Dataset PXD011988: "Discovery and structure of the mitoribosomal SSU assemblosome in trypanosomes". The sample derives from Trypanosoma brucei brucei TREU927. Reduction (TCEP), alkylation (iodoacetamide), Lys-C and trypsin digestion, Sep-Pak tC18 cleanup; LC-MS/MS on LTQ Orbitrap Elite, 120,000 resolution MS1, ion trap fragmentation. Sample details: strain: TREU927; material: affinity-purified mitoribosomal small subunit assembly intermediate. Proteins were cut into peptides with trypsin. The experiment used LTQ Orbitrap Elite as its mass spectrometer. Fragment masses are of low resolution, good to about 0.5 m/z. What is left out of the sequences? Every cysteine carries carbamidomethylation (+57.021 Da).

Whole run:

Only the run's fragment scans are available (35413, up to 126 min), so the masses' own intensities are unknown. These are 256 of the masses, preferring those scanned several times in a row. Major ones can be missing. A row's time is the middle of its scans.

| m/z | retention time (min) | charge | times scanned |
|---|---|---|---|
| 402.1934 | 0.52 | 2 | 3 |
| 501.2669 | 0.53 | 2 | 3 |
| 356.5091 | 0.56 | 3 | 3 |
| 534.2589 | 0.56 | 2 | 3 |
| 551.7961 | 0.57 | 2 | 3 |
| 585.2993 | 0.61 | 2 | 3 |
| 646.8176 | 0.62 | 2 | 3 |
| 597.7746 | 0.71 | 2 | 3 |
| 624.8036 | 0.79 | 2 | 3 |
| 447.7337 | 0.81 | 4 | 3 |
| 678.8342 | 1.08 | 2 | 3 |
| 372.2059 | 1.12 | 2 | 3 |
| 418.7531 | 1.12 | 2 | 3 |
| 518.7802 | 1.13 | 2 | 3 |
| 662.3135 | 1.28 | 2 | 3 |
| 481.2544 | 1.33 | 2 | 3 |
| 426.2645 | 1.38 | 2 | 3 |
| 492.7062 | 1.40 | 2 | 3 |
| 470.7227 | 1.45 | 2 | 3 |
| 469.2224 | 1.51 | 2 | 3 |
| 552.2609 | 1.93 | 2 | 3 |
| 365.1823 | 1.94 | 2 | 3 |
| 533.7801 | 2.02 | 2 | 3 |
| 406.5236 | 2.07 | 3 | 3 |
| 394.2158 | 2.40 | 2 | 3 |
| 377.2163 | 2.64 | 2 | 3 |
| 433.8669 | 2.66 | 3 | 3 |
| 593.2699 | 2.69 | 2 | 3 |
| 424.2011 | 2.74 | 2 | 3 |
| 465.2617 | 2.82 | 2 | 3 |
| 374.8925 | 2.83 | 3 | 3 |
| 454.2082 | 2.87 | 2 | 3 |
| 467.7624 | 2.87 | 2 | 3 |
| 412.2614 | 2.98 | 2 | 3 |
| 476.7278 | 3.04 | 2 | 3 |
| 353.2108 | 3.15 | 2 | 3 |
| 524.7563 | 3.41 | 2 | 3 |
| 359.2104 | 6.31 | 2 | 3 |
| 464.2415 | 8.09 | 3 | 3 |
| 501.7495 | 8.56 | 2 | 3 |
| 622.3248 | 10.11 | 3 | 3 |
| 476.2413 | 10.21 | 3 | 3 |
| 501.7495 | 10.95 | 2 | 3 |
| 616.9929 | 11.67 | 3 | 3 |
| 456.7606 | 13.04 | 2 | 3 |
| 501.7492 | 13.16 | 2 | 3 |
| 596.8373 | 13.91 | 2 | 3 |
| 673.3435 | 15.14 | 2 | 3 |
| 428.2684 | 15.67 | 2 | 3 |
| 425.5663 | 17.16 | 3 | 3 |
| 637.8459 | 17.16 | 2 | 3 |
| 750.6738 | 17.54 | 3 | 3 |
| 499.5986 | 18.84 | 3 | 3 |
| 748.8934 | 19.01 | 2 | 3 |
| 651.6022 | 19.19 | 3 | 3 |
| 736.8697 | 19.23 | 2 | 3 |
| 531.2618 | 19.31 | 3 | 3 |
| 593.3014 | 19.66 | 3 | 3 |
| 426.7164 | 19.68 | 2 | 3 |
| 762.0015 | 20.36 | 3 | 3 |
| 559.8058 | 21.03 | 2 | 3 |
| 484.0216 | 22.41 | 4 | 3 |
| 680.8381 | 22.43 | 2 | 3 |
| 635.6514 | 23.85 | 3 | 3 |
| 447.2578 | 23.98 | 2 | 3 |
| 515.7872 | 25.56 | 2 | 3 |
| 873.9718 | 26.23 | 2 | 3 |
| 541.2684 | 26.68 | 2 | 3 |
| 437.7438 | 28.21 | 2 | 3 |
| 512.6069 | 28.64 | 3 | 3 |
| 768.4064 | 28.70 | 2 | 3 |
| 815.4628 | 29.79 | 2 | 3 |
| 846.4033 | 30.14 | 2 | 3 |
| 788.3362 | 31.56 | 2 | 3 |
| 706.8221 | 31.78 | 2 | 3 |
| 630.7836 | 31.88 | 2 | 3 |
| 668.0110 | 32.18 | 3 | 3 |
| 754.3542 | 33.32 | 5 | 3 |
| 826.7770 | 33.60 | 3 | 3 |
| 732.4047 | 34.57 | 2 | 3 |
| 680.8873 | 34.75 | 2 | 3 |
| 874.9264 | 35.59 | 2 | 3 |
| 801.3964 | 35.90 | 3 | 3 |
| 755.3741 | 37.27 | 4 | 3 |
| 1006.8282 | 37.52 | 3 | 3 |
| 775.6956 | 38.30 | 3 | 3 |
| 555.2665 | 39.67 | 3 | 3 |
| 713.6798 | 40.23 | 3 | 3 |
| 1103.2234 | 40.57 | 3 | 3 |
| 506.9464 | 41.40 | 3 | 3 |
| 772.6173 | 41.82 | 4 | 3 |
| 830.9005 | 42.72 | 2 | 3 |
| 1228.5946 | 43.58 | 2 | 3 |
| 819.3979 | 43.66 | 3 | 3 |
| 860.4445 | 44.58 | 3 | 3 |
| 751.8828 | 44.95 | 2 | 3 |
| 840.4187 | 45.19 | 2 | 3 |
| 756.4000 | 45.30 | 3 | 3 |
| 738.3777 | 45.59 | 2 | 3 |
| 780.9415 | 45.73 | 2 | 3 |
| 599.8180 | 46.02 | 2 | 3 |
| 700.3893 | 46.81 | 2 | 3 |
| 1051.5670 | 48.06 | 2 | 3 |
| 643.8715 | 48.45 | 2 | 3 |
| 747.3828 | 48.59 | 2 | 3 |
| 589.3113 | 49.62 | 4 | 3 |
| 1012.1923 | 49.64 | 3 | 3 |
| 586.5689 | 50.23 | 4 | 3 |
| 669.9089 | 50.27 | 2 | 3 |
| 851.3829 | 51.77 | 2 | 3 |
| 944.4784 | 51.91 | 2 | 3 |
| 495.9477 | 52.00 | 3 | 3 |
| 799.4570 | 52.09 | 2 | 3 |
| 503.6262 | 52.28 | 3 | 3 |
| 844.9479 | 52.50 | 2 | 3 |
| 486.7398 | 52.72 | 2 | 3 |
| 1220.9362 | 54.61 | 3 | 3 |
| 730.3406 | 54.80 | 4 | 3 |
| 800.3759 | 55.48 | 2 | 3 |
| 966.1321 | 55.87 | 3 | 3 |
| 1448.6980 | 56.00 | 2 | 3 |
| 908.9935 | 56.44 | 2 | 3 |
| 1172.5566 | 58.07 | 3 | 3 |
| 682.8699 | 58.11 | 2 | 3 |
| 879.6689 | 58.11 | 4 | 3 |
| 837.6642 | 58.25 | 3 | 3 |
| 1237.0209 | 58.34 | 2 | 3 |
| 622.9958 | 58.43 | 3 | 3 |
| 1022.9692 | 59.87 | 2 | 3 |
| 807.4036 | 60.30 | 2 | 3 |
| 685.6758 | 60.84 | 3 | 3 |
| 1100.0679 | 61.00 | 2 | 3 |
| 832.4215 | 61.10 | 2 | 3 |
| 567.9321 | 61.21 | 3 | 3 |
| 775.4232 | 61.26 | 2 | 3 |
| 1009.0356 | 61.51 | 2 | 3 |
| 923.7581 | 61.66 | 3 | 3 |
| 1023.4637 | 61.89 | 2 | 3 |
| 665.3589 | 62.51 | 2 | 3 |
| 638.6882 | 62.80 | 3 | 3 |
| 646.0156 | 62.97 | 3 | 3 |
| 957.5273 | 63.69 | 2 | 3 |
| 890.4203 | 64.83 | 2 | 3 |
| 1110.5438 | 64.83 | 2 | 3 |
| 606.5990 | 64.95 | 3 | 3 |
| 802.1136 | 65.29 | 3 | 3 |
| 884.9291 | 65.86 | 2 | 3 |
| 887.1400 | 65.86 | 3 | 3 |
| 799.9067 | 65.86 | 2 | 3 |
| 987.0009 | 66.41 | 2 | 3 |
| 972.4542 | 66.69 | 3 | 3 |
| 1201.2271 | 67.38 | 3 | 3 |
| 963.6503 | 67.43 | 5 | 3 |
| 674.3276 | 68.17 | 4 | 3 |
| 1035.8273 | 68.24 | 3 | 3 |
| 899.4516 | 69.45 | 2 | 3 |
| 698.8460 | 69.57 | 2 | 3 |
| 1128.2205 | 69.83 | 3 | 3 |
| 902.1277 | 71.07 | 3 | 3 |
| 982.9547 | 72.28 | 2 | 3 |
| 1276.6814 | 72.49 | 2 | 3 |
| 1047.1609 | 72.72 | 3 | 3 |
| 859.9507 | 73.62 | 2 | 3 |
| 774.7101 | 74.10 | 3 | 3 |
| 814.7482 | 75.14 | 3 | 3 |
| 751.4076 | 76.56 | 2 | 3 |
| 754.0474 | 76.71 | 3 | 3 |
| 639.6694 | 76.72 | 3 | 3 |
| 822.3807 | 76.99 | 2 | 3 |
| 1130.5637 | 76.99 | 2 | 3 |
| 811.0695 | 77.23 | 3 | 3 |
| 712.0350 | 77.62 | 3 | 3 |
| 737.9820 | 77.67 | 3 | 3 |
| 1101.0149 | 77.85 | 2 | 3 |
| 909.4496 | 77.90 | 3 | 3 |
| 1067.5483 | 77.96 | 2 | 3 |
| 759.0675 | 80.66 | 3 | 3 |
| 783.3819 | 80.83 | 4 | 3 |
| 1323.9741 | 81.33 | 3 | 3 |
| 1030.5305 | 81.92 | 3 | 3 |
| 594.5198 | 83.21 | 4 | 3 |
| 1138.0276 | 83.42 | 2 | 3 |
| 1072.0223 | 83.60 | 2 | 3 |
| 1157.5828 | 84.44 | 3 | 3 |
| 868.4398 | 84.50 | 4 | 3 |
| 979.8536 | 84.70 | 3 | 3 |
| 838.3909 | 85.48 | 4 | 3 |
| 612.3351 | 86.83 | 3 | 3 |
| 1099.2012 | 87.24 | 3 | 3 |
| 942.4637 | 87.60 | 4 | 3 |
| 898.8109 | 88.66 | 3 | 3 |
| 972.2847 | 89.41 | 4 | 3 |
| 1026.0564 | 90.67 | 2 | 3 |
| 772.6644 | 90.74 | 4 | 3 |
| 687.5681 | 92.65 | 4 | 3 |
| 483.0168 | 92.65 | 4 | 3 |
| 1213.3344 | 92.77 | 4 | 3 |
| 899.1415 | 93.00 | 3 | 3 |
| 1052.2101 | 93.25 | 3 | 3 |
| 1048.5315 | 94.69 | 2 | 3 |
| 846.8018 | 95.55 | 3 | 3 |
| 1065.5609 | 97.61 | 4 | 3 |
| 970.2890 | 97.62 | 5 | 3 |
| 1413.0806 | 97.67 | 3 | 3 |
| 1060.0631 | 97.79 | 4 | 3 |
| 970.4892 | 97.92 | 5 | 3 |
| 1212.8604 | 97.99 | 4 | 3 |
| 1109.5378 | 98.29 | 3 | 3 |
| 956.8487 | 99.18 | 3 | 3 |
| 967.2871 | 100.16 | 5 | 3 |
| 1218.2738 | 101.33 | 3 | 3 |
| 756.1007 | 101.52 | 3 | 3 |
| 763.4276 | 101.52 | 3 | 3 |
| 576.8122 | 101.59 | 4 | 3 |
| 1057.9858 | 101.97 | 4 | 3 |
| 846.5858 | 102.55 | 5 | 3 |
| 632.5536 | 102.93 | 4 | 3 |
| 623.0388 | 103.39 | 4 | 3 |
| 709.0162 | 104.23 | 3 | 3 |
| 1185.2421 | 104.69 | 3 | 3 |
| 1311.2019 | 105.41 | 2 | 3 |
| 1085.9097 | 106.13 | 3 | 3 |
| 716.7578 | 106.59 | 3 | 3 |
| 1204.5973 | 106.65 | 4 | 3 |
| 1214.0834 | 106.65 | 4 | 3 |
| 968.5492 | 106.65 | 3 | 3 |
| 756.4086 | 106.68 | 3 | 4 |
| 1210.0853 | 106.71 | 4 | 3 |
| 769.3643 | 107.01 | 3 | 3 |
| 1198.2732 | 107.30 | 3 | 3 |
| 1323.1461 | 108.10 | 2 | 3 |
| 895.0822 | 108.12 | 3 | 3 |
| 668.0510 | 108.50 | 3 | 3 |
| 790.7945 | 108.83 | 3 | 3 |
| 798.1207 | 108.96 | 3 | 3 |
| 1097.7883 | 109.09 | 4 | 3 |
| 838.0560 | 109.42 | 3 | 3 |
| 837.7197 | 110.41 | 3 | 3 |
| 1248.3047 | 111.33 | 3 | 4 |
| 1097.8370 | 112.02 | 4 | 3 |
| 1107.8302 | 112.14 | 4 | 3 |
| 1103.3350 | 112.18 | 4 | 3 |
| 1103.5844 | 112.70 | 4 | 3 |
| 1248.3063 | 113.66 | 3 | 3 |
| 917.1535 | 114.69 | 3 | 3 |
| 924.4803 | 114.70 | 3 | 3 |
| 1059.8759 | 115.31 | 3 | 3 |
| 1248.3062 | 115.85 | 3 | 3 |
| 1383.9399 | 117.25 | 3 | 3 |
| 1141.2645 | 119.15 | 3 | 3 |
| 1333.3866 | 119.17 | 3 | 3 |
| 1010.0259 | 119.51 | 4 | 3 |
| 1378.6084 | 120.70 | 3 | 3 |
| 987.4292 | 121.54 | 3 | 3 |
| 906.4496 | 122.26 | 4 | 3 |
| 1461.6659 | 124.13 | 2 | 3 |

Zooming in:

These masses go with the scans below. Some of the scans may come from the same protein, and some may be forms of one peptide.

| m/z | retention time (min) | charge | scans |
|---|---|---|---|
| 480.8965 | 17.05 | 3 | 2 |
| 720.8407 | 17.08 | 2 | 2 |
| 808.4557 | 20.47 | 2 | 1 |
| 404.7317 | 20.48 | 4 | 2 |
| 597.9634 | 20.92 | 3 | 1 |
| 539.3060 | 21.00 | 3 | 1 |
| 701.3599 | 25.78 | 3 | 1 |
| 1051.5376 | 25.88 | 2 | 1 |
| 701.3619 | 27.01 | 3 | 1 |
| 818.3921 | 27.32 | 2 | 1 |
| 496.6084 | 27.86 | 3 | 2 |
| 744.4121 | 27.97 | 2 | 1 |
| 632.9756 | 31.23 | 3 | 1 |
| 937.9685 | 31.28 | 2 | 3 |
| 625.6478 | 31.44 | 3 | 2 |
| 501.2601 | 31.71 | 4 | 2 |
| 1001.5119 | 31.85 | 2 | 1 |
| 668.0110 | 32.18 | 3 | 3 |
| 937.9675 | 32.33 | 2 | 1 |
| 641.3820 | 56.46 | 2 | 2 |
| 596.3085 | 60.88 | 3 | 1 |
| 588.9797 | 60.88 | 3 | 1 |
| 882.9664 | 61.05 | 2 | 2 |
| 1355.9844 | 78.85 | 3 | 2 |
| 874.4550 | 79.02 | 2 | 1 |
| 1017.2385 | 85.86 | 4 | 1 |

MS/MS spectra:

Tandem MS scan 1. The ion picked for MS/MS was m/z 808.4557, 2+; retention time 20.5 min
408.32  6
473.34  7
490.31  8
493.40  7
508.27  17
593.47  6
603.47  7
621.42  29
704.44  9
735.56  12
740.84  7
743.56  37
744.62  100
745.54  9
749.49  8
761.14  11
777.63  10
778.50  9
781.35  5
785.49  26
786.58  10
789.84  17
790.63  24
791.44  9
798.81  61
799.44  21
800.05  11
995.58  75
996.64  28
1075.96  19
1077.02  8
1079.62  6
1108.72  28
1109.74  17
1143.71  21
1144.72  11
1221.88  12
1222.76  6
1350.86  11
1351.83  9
Candidate: KHEILPNYLPHVR
Posterior probability: 0.99
Fragment annotation:
508.27	y4 or b4
593.47	a5
621.42	b5 or y5
735.56	y12-H2O²⁺
744.62	y12²⁺
799.44	precursor-H2O²⁺
995.58	y8
996.64	y8 M+1
1108.72	y9 or b9
1221.88	y10
1222.76	y10 M+1
1350.86	y11
1351.83	y11 M+1

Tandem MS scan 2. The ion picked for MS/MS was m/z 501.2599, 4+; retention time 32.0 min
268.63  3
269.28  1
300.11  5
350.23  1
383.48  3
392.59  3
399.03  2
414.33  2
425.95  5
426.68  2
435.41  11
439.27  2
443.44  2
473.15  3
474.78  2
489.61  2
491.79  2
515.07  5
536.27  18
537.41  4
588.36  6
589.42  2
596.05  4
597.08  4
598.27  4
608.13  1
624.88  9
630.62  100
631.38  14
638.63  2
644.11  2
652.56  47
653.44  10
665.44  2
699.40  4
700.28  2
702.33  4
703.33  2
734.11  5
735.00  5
Candidate: LPRPQALHDFQYPYEK
Posterior probability: 0.90
Fragment annotation:
435.41	b11³⁺
536.27	y4
537.41	y4 M+1
588.36	b10²⁺
630.62	y15³⁺
652.56	b11²⁺
699.40	y5
700.28	y5 M+1
734.11	b12²⁺

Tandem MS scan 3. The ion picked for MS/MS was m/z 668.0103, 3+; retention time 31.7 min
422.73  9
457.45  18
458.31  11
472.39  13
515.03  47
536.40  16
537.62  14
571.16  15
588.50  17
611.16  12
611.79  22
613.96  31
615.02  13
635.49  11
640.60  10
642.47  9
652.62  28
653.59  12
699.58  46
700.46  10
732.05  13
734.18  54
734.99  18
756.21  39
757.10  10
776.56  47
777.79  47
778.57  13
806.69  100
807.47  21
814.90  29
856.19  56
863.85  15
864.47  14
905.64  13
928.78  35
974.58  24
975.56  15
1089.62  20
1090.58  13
Same neutral mass as scan 2, in a different charge state and at about the same time. The peaks in common include that scan's b10²⁺, b11²⁺, b12²⁺, y4 and y5.
Candidate: LPRPQALHDFQYPYEK
Posterior probability: 0.99
Fragment annotation:
457.45	b8²⁺
515.03	b9²⁺
536.40	y4
588.50	b10²⁺
613.96	y9²⁺
635.49	a6
652.62	b11²⁺
699.58	y5
700.46	y5 M+1
734.18	b12²⁺
776.56	b7
928.78	b15²⁺
974.58	y7
975.56	y7 M+1
1089.62	y8
1090.58	y8 M+1

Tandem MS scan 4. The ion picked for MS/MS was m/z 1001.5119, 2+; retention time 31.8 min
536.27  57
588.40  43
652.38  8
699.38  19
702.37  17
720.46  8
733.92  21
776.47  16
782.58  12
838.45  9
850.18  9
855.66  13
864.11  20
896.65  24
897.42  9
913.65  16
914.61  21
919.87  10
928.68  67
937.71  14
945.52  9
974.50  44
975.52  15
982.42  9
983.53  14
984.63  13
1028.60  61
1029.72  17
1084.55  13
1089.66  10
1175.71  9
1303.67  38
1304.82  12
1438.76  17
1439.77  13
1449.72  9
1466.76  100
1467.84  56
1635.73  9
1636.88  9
Same neutral mass as scan 3, at another charge and at about the same time. The peaks in common include that scan's b7, b10²⁺, b11²⁺, b12²⁺, b15²⁺, y4, y5 and y7.
Candidate: LPRPQALHDFQYPYEK
Posterior probability: 0.99
Fragment annotation:
536.27	y4
588.40	b10²⁺
652.38	b11²⁺
699.38	y5
733.92	b12²⁺
776.47	b7
782.58	b13²⁺
864.11	b14²⁺
896.65	y14²⁺
913.65	b8
928.68	b15²⁺
974.50	y7
975.52	y7 M+1
1028.60	b9
1029.72	b9 M+1
1175.71	b10
1303.67	b11
1304.82	b11 M+1
1438.76	a12
1449.72	b12-NH3
1466.76	b12
1467.84	b12 M+1
1635.73	y13
1636.88	y13 M+1

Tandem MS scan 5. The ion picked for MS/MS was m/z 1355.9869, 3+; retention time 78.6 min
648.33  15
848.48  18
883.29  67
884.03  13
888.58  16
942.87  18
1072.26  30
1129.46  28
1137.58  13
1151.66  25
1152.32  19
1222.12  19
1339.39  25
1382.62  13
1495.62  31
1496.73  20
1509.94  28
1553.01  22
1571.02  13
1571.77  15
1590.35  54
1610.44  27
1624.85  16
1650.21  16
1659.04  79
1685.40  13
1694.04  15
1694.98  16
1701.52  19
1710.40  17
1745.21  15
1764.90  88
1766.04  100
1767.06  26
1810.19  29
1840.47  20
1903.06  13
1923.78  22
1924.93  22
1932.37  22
Candidate: NFWMTAHCGNYIELADLQHPPSIFFLDTVSATGQGK
Posterior probability: 0.90
Fragment annotation:
648.33	y7
848.48	y9
883.29	y17²⁺
888.58	b7
1072.26	y20²⁺
1151.66	b19²⁺
1222.12	y23²⁺
1382.62	b11
1495.62	b12 or b25²⁺
1509.94	y28²⁺
1571.02	y15
1624.85	b13
1694.04	y31²⁺
1764.90	y17
1766.04	y17 M+1
1810.19	y33²⁺
1903.06	y34²⁺
1923.78	b16
1924.93	b16 M+1
1932.37	b34²⁺

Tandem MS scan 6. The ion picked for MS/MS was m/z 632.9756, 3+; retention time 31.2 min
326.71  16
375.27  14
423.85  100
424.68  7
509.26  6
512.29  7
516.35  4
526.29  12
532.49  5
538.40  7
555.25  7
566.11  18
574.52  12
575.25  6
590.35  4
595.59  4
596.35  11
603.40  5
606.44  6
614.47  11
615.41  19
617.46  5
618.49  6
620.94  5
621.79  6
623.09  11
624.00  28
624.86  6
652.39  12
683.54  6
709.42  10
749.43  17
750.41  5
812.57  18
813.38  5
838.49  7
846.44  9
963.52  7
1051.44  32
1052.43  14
Candidate: LCEETGEPLPPPPPVSR, carrying a sodium ion in place of a proton (+21.982 Da) at an undetermined site
Posterior probability: 0.40
Fragment annotation:
326.71	y6²⁺
375.27	y7²⁺ or a3
423.85	y8²⁺
526.29	b9²⁺
555.25	y5
614.47	b11-H2O²⁺
623.09	b11²⁺
652.39	y6
683.54	y13²⁺
749.43	y7
750.41	y7 M+1
812.57	y15²⁺
846.44	y8
1051.44	b9
1052.43	b9 M+1

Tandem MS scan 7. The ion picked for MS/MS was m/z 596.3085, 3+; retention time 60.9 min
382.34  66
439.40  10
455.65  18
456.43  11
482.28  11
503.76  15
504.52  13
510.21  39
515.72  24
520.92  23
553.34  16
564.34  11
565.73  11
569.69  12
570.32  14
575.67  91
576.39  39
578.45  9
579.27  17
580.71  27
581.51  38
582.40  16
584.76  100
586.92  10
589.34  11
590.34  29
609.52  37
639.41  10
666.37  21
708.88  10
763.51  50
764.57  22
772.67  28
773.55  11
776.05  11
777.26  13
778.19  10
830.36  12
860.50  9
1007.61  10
Candidate: unassigned

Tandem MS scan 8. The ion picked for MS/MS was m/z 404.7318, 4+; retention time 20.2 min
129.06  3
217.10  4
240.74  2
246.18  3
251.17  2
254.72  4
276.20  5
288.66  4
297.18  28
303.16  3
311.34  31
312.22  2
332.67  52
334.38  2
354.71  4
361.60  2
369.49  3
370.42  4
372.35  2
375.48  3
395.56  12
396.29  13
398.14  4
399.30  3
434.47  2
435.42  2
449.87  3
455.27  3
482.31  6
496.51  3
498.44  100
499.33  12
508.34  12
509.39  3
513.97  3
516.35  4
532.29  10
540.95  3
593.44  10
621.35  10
Candidate: KHEILPNYLPHVR
Posterior probability: 0.99
Fragment annotation:
311.34	b5²⁺ or y5²⁺
332.67	y8³⁺ or b8³⁺
449.87	y7²⁺
498.44	y8²⁺ or b8²⁺
508.34	y4 or b4
593.44	a5
621.35	y5 or b5

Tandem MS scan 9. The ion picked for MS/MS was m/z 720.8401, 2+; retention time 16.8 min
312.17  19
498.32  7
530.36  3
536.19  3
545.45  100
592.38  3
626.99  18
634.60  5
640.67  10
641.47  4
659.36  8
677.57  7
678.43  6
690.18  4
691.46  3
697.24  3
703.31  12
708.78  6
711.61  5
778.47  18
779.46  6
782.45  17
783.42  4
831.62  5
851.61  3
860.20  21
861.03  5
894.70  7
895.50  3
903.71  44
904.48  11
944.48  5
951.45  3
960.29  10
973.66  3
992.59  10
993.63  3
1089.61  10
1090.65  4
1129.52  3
Candidate: TSYPPLPEEDHR
Posterior probability: 0.99
Fragment annotation:
312.17	y2
545.45	y9²⁺
626.99	y10²⁺
659.36	b6
782.45	y6
783.42	y6 M+1
992.59	y8
993.63	y8 M+1
1089.61	y9
1090.65	y9 M+1
1129.52	b10

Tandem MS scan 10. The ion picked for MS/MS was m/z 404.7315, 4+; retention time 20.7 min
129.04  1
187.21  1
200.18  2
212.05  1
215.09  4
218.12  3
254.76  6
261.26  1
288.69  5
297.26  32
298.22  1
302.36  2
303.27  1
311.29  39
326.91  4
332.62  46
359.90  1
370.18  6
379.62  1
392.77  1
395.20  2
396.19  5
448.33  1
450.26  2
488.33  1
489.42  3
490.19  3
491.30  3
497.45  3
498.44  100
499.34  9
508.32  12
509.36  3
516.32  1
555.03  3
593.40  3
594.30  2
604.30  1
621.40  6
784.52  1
Candidate: KHEILPNYLPHVR
Posterior probability: 0.99
Fragment annotation:
311.29	b5²⁺ or y5²⁺
332.62	y8³⁺ or b8³⁺
395.20	b3
498.44	y8²⁺ or b8²⁺
508.32	y4 or b4
593.40	a5

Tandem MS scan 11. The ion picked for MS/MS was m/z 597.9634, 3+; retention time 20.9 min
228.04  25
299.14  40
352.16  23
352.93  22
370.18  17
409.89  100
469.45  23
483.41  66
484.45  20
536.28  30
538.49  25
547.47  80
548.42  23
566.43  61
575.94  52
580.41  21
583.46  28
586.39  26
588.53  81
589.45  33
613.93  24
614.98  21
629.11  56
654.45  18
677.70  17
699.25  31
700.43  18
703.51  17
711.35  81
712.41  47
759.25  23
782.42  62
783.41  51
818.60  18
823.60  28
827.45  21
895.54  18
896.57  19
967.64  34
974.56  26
Compared with scan 3, the neutral mass is about 210.14 Da lighter. Recurring here: that scan's y4, y5, y7 and y9²⁺. Shifted by that mass, divided by the ion's charge: scan 3's b7 to 566.43 (b5 here), b8²⁺ to 352.16 (b6²⁺ here), b10²⁺ to 483.41 (b8²⁺ here), b11²⁺ to 547.47 (b9²⁺ here), b12²⁺ to 629.11 (b10²⁺ here).
Candidate: RPQALHDFQYPYEK
Posterior probability: 0.99
Fragment annotation:
352.16	b6²⁺
409.89	b7²⁺ or y9³⁺
483.41	b8²⁺
536.28	y4
538.49	b9-H2O²⁺ or a5
547.47	b9²⁺
566.43	b5
613.93	y9²⁺
629.11	b10²⁺
677.70	b11²⁺
699.25	y5
700.43	y5 M+1
703.51	b6
759.25	b12²⁺
818.60	y13²⁺ or b7
823.60	b13²⁺
827.45	y6
974.56	y7

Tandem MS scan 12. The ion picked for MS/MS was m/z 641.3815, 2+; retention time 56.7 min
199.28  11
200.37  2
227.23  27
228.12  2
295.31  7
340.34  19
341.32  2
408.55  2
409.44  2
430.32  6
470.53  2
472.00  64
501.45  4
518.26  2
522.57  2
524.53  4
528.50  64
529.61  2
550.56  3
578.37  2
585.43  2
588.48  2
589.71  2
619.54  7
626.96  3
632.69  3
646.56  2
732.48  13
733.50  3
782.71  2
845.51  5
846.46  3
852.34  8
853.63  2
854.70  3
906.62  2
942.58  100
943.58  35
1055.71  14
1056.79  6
Candidate: LLLPLSGSAPWK
Posterior probability: 0.99
Fragment annotation:
199.28	a2
227.23	b2
340.34	b3
430.32	y3
472.00	y9²⁺
501.45	y4
522.57	a5
528.50	y10²⁺
550.56	b5
588.48	y5
619.54	b6-H2O
632.69	precursor-H2O²⁺
732.48	y7
733.50	y7 M+1
845.51	y8
942.58	y9
943.58	y9 M+1
1055.71	y10
1056.79	y10 M+1

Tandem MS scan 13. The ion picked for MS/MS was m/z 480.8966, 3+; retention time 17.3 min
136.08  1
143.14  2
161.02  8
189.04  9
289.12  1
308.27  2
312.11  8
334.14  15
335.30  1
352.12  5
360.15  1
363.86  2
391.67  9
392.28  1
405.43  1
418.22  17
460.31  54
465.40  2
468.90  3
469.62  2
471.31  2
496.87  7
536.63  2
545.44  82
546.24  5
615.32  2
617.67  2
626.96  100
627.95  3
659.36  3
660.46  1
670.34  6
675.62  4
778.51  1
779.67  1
Same neutral mass as scan 9, at another charge and at about the same time. Recurring here: that scan's b6, y2, y9²⁺ and y10²⁺.
Candidate: TSYPPLPEEDHR
Posterior probability: 0.99
Fragment annotation:
161.02	a2
189.04	b2
312.11	y2
334.14	b3-H2O
352.12	b3
391.67	y6²⁺
418.22	y10³⁺
496.87	y8²⁺
545.44	y9²⁺
546.24	b5
626.96	y10²⁺
659.36	b6
660.46	b6 M+1
670.34	y11²⁺

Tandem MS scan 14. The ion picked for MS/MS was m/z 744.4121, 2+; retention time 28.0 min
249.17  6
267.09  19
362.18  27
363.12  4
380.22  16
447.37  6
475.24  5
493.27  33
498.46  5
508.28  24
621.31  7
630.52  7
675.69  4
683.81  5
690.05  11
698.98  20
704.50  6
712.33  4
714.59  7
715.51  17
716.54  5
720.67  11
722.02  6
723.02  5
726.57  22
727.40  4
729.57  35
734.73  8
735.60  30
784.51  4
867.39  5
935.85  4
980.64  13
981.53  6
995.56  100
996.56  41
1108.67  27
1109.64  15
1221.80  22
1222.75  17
Candidate: HEILPNYLPHVR
Posterior probability: 0.99
Fragment annotation:
249.17	b2-H2O
267.09	b2
362.18	b3-H2O
363.12	b3-H2O M+1
380.22	b3
475.24	b4-H2O
493.27	b4
498.46	y8²⁺
508.28	y4
621.31	y5
704.50	b6
735.60	precursor-H2O²⁺
784.51	y6
867.39	b7
980.64	b8
981.53	b8 M+1
995.56	y8
996.56	y8 M+1
1108.67	y9
1109.64	y9 M+1
1221.80	y10
1222.75	y10 M+1

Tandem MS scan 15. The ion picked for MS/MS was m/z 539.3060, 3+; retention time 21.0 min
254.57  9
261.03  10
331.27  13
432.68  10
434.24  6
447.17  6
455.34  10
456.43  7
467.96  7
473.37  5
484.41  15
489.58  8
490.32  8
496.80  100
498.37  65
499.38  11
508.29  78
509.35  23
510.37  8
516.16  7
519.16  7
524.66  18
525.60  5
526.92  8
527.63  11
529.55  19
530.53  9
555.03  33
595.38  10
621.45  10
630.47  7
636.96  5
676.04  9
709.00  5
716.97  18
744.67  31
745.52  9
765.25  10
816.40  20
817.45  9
Candidate: KHEILPNYLPHVR
Posterior probability: 0.99
Fragment annotation:
254.57	b4²⁺ or y4²⁺
496.80	y12³⁺
498.37	y8²⁺ or b8²⁺
508.29	y4 or b4
555.03	y9²⁺ or b9²⁺
621.45	y5 or b5
676.04	y11²⁺
744.67	y12²⁺

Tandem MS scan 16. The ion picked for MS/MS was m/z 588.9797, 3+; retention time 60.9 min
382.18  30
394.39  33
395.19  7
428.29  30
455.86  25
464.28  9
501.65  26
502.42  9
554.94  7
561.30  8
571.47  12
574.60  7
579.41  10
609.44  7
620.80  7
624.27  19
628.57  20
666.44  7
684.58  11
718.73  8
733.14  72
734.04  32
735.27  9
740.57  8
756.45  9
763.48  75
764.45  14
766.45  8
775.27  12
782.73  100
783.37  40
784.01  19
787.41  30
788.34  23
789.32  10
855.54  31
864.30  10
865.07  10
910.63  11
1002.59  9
Candidate: QDVNLSVVFPGVYATR
Posterior probability: 0.90
Fragment annotation:
382.18	y7²⁺
428.29	b8²⁺
455.86	y8²⁺
554.94	y10²⁺
609.44	y5
628.57	b12²⁺
666.44	y6
756.45	b7
763.48	y7
764.45	y7 M+1
855.54	b8
910.63	y8
1002.59	b9

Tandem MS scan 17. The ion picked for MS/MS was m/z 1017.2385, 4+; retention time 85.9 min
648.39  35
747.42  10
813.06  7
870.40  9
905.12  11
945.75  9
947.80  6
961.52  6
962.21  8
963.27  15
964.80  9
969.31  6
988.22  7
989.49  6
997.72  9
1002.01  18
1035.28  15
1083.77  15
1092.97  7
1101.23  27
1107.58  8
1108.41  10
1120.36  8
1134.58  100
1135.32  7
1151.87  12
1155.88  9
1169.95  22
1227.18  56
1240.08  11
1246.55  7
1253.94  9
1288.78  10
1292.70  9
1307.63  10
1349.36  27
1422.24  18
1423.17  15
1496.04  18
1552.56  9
Candidate: NFWMTAHCGNYIELADLQHPPSIFFLDTVSATGQGK
Posterior probability: 0.90
Fragment annotation:
648.39	y7
747.42	y8
813.06	b13²⁺
870.40	b7-H2O
905.12	b15²⁺
963.27	y10
988.22	y27³⁺
997.72	b25³⁺
1035.28	b26³⁺
1151.87	b19²⁺
1307.63	b35³⁺
1422.24	b24²⁺
1496.04	b25²⁺
1552.56	b26²⁺

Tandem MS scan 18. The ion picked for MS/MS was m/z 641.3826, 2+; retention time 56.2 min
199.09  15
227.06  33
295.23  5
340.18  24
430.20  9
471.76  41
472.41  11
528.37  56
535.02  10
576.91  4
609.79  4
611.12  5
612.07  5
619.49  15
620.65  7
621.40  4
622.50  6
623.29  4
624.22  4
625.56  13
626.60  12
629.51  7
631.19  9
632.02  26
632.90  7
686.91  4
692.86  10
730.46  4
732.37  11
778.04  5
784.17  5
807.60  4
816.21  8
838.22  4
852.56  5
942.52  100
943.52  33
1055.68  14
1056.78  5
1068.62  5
The same precursor as scan 12. Shared peaks include that scan's b2, b3, y3, y7, y9, y9²⁺, y10 and y10²⁺.
Candidate: LLLPLSGSAPWK
Posterior probability: 0.90
Fragment annotation:
199.09	a2
227.06	b2
340.18	b3
430.20	y3
471.76	y9²⁺
528.37	y10²⁺
619.49	b6-H2O
620.65	b6-H2O M+1
732.37	y7
852.56	b9
942.52	y9
943.52	y9 M+1
1055.68	y10
1056.78	y10 M+1

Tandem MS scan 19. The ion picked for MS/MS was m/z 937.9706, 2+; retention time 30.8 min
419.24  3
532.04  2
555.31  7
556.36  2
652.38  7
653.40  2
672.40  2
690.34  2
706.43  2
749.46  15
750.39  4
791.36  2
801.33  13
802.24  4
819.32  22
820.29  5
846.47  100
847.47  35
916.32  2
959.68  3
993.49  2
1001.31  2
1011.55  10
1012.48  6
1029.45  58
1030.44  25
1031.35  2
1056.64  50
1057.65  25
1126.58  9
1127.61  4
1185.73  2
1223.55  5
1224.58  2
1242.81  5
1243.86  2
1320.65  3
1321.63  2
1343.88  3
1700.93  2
Candidate: LCEETGEPLPPPPPVSR
Posterior probability: 0.99
Fragment annotation:
555.31	y5
556.36	y5 M+1
652.38	y6
653.40	y6 M+1
690.34	b6
749.46	y7
750.39	y7 M+1
791.36	a7
801.33	b7-H2O
802.24	b7-H2O M+1
819.32	b7
820.29	b7 M+1
846.47	y8
847.47	y8 M+1
916.32	b8
959.68	y9
1011.55	b9-H2O
1029.45	b9
1030.44	b9 M+1
1056.64	y10
1057.65	y10 M+1
1126.58	b10
1127.61	b10 M+1
1223.55	b11
1224.58	b11 M+1
1242.81	y12
1243.86	y12 M+1
1320.65	b12
1321.63	b12 M+1
1343.88	y13
1700.93	b16

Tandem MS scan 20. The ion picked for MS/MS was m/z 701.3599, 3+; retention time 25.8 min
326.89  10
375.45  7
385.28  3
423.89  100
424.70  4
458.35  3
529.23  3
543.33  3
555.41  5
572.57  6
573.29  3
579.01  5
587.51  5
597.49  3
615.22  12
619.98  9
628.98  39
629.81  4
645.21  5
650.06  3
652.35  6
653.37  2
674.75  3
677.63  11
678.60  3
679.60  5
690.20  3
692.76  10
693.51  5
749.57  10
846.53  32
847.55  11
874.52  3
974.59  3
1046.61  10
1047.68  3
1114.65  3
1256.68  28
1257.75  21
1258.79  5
Relative to scan 19, the neutral mass is about 227.13 Da heavier. Recurring here: scan 19's y5, y6, y7 and y8. Shifted by that mass: scan 19's b7 to 1046.61 (b9 here), b9 to 1256.68 (b11 here).
Candidate: ARLCEETGEPLPPPPPVSR
Posterior probability: 0.90
Fragment annotation:
326.89	y6²⁺
375.45	y7²⁺
423.89	y8²⁺
458.35	y4
529.23	y10²⁺
555.41	y5
572.57	b10²⁺
619.98	b11-H2O²⁺
628.98	b11²⁺
652.35	y6
653.37	y6 M+1
677.63	b12²⁺
749.57	y7
846.53	y8
847.55	y8 M+1
1046.61	b9
1047.68	b9 M+1
1256.68	b11
1257.75	b11 M+1

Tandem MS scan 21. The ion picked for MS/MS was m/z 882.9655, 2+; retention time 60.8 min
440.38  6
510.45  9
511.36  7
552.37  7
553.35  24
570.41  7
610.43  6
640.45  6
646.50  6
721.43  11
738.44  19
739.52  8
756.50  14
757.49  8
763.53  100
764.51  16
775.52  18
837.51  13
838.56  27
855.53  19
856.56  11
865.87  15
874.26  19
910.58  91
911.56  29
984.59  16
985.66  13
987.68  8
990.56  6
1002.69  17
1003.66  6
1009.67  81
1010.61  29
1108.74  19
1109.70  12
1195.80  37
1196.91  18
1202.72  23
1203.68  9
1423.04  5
Same neutral mass as scan 16, at another charge and at about the same time. Shared peaks include that scan's b7, b8, b9, y7 and y8.
Candidate: QDVNLSVVFPGVYATR
Posterior probability: 0.90
Fragment annotation:
440.38	b4-NH3
510.45	y4
552.37	b5-H2O
553.35	b5-NH3
570.41	b5
640.45	b6-NH3
738.44	b7-H2O
756.50	b7
757.49	b7 M+1
763.53	y7
764.51	y7 M+1
837.51	b8-H2O
838.56	b8-NH3
855.53	b8
856.56	b8 M+1
874.26	precursor-H2O²⁺
910.58	y8
911.56	y8 M+1
984.59	b9-H2O
1002.69	b9
1003.66	b9 M+1
1009.67	y9
1010.61	y9 M+1
1108.74	y10
1109.70	y10 M+1
1195.80	y11
1196.91	y11 M+1
1423.04	y13

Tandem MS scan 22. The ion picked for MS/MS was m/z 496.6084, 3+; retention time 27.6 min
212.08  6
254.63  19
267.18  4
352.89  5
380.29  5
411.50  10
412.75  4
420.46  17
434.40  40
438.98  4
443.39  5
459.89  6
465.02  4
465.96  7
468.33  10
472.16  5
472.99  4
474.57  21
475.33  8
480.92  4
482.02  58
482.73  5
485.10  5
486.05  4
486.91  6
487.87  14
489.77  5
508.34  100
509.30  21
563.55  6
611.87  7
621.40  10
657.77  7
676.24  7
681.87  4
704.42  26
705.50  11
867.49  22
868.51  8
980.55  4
Same neutral mass as scan 14, at another charge and at about the same time. Shared peaks include that scan's b2, b3, b6, b7, b8, y4 and y5.
Candidate: HEILPNYLPHVR
Posterior probability: 0.99
Fragment annotation:
254.63	y4²⁺
267.18	b2
352.89	b6²⁺
380.29	b3
434.40	b7²⁺
482.02	b8-H2O²⁺
508.34	y4
509.30	y4 M+1
621.40	y5
704.42	b6
705.50	b6 M+1
867.49	b7
868.51	b7 M+1
980.55	b8

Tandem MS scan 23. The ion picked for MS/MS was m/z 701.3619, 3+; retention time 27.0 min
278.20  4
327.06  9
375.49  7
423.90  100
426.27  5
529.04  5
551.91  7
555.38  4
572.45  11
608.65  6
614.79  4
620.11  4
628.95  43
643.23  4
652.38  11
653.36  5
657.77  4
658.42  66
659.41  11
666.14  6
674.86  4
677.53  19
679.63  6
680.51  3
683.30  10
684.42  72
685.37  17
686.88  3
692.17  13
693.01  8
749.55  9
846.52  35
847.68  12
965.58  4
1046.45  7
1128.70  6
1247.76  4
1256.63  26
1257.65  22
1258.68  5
Same precursor as scan 20. Recurring here: that scan's y5, y6, y6²⁺, y7, y7²⁺, y8, y8²⁺ and y10²⁺.
Candidate: ARLCEETGEPLPPPPPVSR
Posterior probability: 0.90
Fragment annotation:
278.20	y5²⁺
327.06	y6²⁺
375.49	y7²⁺
423.90	y8²⁺
529.04	y10²⁺
555.38	y5
572.45	b10²⁺
628.95	b11²⁺
652.38	y6
653.36	y6 M+1
677.53	b12²⁺
749.55	y7
846.52	y8
847.68	y8 M+1
1046.45	b9
1256.63	b11
1257.65	b11 M+1

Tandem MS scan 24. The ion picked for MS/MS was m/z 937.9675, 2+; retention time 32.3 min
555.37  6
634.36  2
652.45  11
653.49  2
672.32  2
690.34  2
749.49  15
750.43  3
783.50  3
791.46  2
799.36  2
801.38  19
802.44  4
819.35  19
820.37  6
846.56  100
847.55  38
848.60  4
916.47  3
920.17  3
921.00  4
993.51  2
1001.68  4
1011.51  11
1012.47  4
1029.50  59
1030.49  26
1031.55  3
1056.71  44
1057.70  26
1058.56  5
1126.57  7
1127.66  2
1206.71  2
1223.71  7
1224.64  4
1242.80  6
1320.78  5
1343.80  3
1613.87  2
Same precursor as scan 19, but 2 min later. Shared peaks include scan 19's b12, y5, y6, y7, y8, y10, y12 and y13.
Candidate: LCEETGEPLPPPPPVSR
Posterior probability: 0.99
Fragment annotation:
555.37	y5
634.36	y6-H2O
652.45	y6
653.49	y6 M+1
672.32	b6-H2O
690.34	b6
749.49	y7
750.43	y7 M+1
791.46	a7
801.38	b7-H2O
802.44	b7-H2O M+1
819.35	b7
820.37	b7 M+1
846.56	y8
847.55	y8 M+1
916.47	b8
1011.51	b9-H2O
1012.47	b9-H2O M+1
1029.50	b9
1030.49	b9 M+1
1056.71	y10
1057.70	y10 M+1
1126.57	b10
1127.66	b10 M+1
1223.71	b11
1224.64	b11 M+1
1242.80	y12
1320.78	b12
1343.80	y13
1613.87	b15

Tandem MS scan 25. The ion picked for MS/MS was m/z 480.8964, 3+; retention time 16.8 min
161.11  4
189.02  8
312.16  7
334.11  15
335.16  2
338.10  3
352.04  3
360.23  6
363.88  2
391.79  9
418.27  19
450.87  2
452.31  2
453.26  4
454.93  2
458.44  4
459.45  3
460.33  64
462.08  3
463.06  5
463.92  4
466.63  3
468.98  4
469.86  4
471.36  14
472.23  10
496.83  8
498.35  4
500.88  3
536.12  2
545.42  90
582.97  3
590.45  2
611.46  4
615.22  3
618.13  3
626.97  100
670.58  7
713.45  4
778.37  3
Same precursor as scan 13. Recurring here: scan 13's b3, y2, y6²⁺, y8²⁺, y9²⁺, y10²⁺, y10³⁺ and y11²⁺.
Candidate: TSYPPLPEEDHR
Posterior probability: 0.99
Fragment annotation:
161.11	a2
189.02	b2
312.16	y2
334.11	b3-H2O
352.04	b3
391.79	y6²⁺
418.27	y10³⁺
496.83	y8²⁺
545.42	y9²⁺
626.97	y10²⁺
670.58	y11²⁺

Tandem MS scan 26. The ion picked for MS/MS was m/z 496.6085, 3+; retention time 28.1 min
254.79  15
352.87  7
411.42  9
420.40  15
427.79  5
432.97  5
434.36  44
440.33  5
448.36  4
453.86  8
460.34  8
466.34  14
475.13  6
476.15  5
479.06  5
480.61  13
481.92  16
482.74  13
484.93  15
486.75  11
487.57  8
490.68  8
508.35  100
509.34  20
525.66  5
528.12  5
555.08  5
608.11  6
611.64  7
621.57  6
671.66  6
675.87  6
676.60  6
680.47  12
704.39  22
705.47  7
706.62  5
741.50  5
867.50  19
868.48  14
The same precursor as scan 22. The peaks in common include that scan's b6, b6²⁺, b7, b7²⁺, y4, y4²⁺ and y5.
Candidate: HEILPNYLPHVR
Posterior probability: 0.99
Fragment annotation:
254.79	y4²⁺
352.87	b6²⁺
411.42	y3
434.36	b7²⁺
481.92	b8-H2O²⁺
508.35	y4
509.34	y4 M+1
555.08	y9²⁺
608.11	b10²⁺
611.64	y10²⁺
621.57	y5
675.87	y11²⁺
704.39	b6
705.47	b6 M+1
867.50	b7

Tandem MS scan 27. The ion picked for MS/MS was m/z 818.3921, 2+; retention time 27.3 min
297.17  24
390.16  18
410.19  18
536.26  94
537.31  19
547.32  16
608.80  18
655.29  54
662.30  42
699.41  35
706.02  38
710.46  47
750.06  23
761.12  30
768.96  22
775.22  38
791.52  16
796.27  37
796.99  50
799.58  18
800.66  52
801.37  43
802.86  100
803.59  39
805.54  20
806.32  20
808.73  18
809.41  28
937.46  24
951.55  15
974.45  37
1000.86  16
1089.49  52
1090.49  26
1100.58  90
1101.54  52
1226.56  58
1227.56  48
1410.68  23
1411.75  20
Compared with scan 11, the neutral mass is about 156.10 Da lighter. Shared peaks include scan 11's y4, y5 and y7. Shifted by that mass: scan 11's b5 to 410.19 (b4 here), b6 to 547.32 (b5 here).
Candidate: PQALHDFQYPYEK
Posterior probability: 0.99
Fragment annotation:
297.17	b3
410.19	b4
536.26	y4
537.31	y4 M+1
547.32	b5
662.30	b6
699.41	y5
706.02	y11²⁺
791.52	b7-H2O
937.46	b8
974.45	y7
1089.49	y8
1090.49	y8 M+1
1100.58	b9
1101.54	b9 M+1
1226.56	y9
1227.56	y9 M+1
1410.68	y11
1411.75	y11 M+1

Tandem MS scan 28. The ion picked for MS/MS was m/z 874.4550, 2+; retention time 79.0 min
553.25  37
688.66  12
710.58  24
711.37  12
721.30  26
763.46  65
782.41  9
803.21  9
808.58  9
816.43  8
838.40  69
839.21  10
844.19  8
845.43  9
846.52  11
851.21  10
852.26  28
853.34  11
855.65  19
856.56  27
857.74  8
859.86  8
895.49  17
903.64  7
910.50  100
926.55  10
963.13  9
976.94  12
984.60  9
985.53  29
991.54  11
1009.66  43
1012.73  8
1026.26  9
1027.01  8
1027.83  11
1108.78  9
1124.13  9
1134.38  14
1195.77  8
Relative to scan 21, the neutral mass is about 17.02 Da lighter. Recurring here: that scan's y7, y8, y9, y10 and y11. Moved by the same mass: scan 21's b5 to 553.25, b8 to 838.40, b9 to 985.53.
Candidate: (-17.03)-QDVNLSVVFPGVYATR
Posterior probability: 0.90
Fragment annotation:
553.25	b5
721.30	b7-H2O
763.46	y7
838.40	b8
839.21	b8 M+1
910.50	y8
985.53	b9
991.54	y9-H2O
1009.66	y9
1108.78	y10
1195.77	y11

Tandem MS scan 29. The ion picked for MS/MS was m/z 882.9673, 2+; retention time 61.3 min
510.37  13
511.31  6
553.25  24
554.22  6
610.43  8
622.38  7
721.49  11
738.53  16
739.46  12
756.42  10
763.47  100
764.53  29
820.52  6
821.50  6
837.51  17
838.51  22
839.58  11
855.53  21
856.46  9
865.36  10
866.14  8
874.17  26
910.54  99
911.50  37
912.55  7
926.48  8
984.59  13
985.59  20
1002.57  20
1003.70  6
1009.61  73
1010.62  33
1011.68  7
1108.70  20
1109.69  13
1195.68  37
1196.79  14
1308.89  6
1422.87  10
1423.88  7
Same neutral mass as scan 16, in a different charge state and at about the same time. Recurring here: scan 16's b7, b8, b9, y7 and y8.
Candidate: QDVNLSVVFPGVYATR
Posterior probability: 0.99
Fragment annotation:
510.37	y4
511.31	y4 M+1
553.25	b5-NH3
554.22	b5-NH3 M+1
738.53	b7-H2O
756.42	b7
763.47	y7
764.53	y7 M+1
837.51	b8-H2O
838.51	b8-NH3
839.58	b8-NH3 M+1
855.53	b8
856.46	b8 M+1
874.17	precursor-H2O²⁺
910.54	y8
911.50	y8 M+1
984.59	b9-H2O
985.59	b9-NH3
1002.57	b9
1003.70	b9 M+1
1009.61	y9
1010.62	y9 M+1
1108.70	y10
1109.69	y10 M+1
1195.68	y11
1196.79	y11 M+1
1308.89	y12
1422.87	y13
1423.88	y13 M+1

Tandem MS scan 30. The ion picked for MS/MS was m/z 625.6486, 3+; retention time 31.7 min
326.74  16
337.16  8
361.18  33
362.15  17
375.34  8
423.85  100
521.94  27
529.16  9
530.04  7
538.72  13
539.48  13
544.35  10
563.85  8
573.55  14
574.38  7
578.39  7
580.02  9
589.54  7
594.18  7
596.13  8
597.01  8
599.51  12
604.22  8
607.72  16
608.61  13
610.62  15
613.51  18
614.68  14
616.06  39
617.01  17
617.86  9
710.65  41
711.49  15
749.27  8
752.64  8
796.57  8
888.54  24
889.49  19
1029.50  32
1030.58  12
Compared with scan 20, the neutral mass is about 227.13 Da lighter. The peaks in common include scan 20's y6²⁺, y8²⁺ and y10²⁺. Moved by the same mass, divided by the ion's charge: scan 20's b11 to 1029.50 (b9 here), b12²⁺ to 563.85 (b10²⁺ here).
Candidate: LCEETGEPLPPPPPVSR
Posterior probability: 0.90
Fragment annotation:
326.74	y6²⁺
361.18	y3
375.34	y7²⁺ or a3
423.85	y8²⁺
529.16	y10²⁺
563.85	b10²⁺
1029.50	b9
1030.58	b9 M+1

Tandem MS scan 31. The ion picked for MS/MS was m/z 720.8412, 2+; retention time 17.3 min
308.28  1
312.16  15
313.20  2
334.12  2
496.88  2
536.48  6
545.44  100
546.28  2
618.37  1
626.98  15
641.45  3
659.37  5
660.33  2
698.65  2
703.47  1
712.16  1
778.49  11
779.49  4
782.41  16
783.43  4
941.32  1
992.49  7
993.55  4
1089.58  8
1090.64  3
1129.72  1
The same neutral mass as scan 13, in a different charge state and at about the same time. Shared peaks include scan 13's b5, b6, y2, y9²⁺ and y10²⁺.
Candidate: TSYPPLPEEDHR
Posterior probability: 0.99
Fragment annotation:
312.16	y2
334.12	b3-H2O
536.48	y9-H2O²⁺
545.44	y9²⁺
546.28	b5
626.98	y10²⁺
641.45	b6-H2O
659.37	b6
660.33	b6 M+1
782.41	y6
783.43	y6 M+1
992.49	y8
993.55	y8 M+1
1089.58	y9
1090.64	y9 M+1

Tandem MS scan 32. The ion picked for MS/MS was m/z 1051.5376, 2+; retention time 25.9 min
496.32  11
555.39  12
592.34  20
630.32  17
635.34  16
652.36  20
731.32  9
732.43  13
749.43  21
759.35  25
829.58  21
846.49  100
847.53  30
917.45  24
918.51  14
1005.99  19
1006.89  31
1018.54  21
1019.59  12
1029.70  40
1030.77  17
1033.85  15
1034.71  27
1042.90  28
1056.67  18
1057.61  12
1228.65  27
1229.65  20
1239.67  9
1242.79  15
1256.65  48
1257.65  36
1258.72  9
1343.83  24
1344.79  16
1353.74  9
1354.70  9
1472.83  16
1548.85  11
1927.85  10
Same neutral mass as scan 20, at another charge and at about the same time. The peaks in common include scan 20's b11, y5, y6, y7 and y8.
Candidate: ARLCEETGEPLPPPPPVSR
Posterior probability: 0.99
Fragment annotation:
555.39	y5
630.32	b5
635.34	y6-NH3
652.36	y6
731.32	a6
732.43	y7-NH3
749.43	y7
759.35	b6
829.58	y8-NH3
846.49	y8
847.53	y8 M+1
917.45	b8
918.51	b8 M+1
1042.90	precursor-H2O²⁺
1056.67	y10
1057.61	y10 M+1
1228.65	a11
1239.67	b11-NH3
1242.79	y12
1256.65	b11
1257.65	b11 M+1
1343.83	y13
1344.79	y13 M+1
1353.74	b12
1354.70	b12 M+1
1472.83	y14
1927.85	b18

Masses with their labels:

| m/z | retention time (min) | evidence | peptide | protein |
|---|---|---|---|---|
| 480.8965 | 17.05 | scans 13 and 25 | TSYPPLPEEDHR | Uncharacterized protein (Q381T7) |
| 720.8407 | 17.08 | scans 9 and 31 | TSYPPLPEEDHR | Uncharacterized protein (Q381T7) |
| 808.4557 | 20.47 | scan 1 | KHEILPNYLPHVR | Uncharacterized protein (Q381T7) |
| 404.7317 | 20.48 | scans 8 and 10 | KHEILPNYLPHVR | Uncharacterized protein (Q381T7) |
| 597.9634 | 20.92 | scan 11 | RPQALHDFQYPYEK | Uncharacterized protein (Q381T7) |
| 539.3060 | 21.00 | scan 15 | KHEILPNYLPHVR | Uncharacterized protein (Q381T7) |
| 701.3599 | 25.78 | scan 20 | ARLCEETGEPLPPPPPVSR | Uncharacterized protein (Q381T7) |
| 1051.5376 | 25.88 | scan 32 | ARLCEETGEPLPPPPPVSR | Uncharacterized protein (Q381T7) |
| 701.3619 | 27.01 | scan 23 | ARLCEETGEPLPPPPPVSR | Uncharacterized protein (Q381T7) |
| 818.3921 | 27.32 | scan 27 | PQALHDFQYPYEK | Uncharacterized protein (Q381T7) |
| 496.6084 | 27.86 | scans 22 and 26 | HEILPNYLPHVR | Uncharacterized protein (Q381T7) |
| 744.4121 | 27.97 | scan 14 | HEILPNYLPHVR | Uncharacterized protein (Q381T7) |
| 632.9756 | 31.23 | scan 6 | LCEETGEPLPPPPPVSR, carrying a sodium ion in place of a proton (+21.982 Da) at an undetermined site (only a guess) | Uncharacterized protein (Q381T7), if the peptide is right |
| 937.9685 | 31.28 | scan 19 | LCEETGEPLPPPPPVSR | Uncharacterized protein (Q381T7) |
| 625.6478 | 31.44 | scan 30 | LCEETGEPLPPPPPVSR | Uncharacterized protein (Q381T7) |
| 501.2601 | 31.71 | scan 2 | LPRPQALHDFQYPYEK | Uncharacterized protein (Q381T7) |
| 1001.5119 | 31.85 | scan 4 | LPRPQALHDFQYPYEK | Uncharacterized protein (Q381T7) |
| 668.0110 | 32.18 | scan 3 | LPRPQALHDFQYPYEK | Uncharacterized protein (Q381T7) |
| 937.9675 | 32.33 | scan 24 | LCEETGEPLPPPPPVSR | Uncharacterized protein (Q381T7) |
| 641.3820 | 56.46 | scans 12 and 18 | LLLPLSGSAPWK | Uncharacterized protein (Q381T7) |
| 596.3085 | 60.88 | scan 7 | no label | - |
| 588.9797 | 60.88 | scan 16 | QDVNLSVVFPGVYATR | Uncharacterized protein (Q381T7) |
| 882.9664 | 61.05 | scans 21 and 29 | QDVNLSVVFPGVYATR | Uncharacterized protein (Q381T7) |
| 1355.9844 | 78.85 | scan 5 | NFWMTAHCGNYIELADLQHPPSIFFLDTVSATGQGK | Uncharacterized protein (Q381T7) |
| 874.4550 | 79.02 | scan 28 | (-17.03)-QDVNLSVVFPGVYATR | Uncharacterized protein (Q381T7) |
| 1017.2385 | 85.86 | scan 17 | NFWMTAHCGNYIELADLQHPPSIFFLDTVSATGQGK | Uncharacterized protein (Q381T7) |

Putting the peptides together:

- Scans 1, 2, 3, 4, 5, 8, 9, 10, 11, 12, 13, 14, 15, 16, 17, 18, 19, 20, 21, 22, 23, 24, 25, 26, 27, 28, 29, 30, 31 and 32: 11 peptides of Uncharacterized protein (Tb11.01.6620, Q381T7). These scans cover residues 54-69, 112-135, 147-194 and 199-234 of its 507 residues. Scan 6 may belong here too.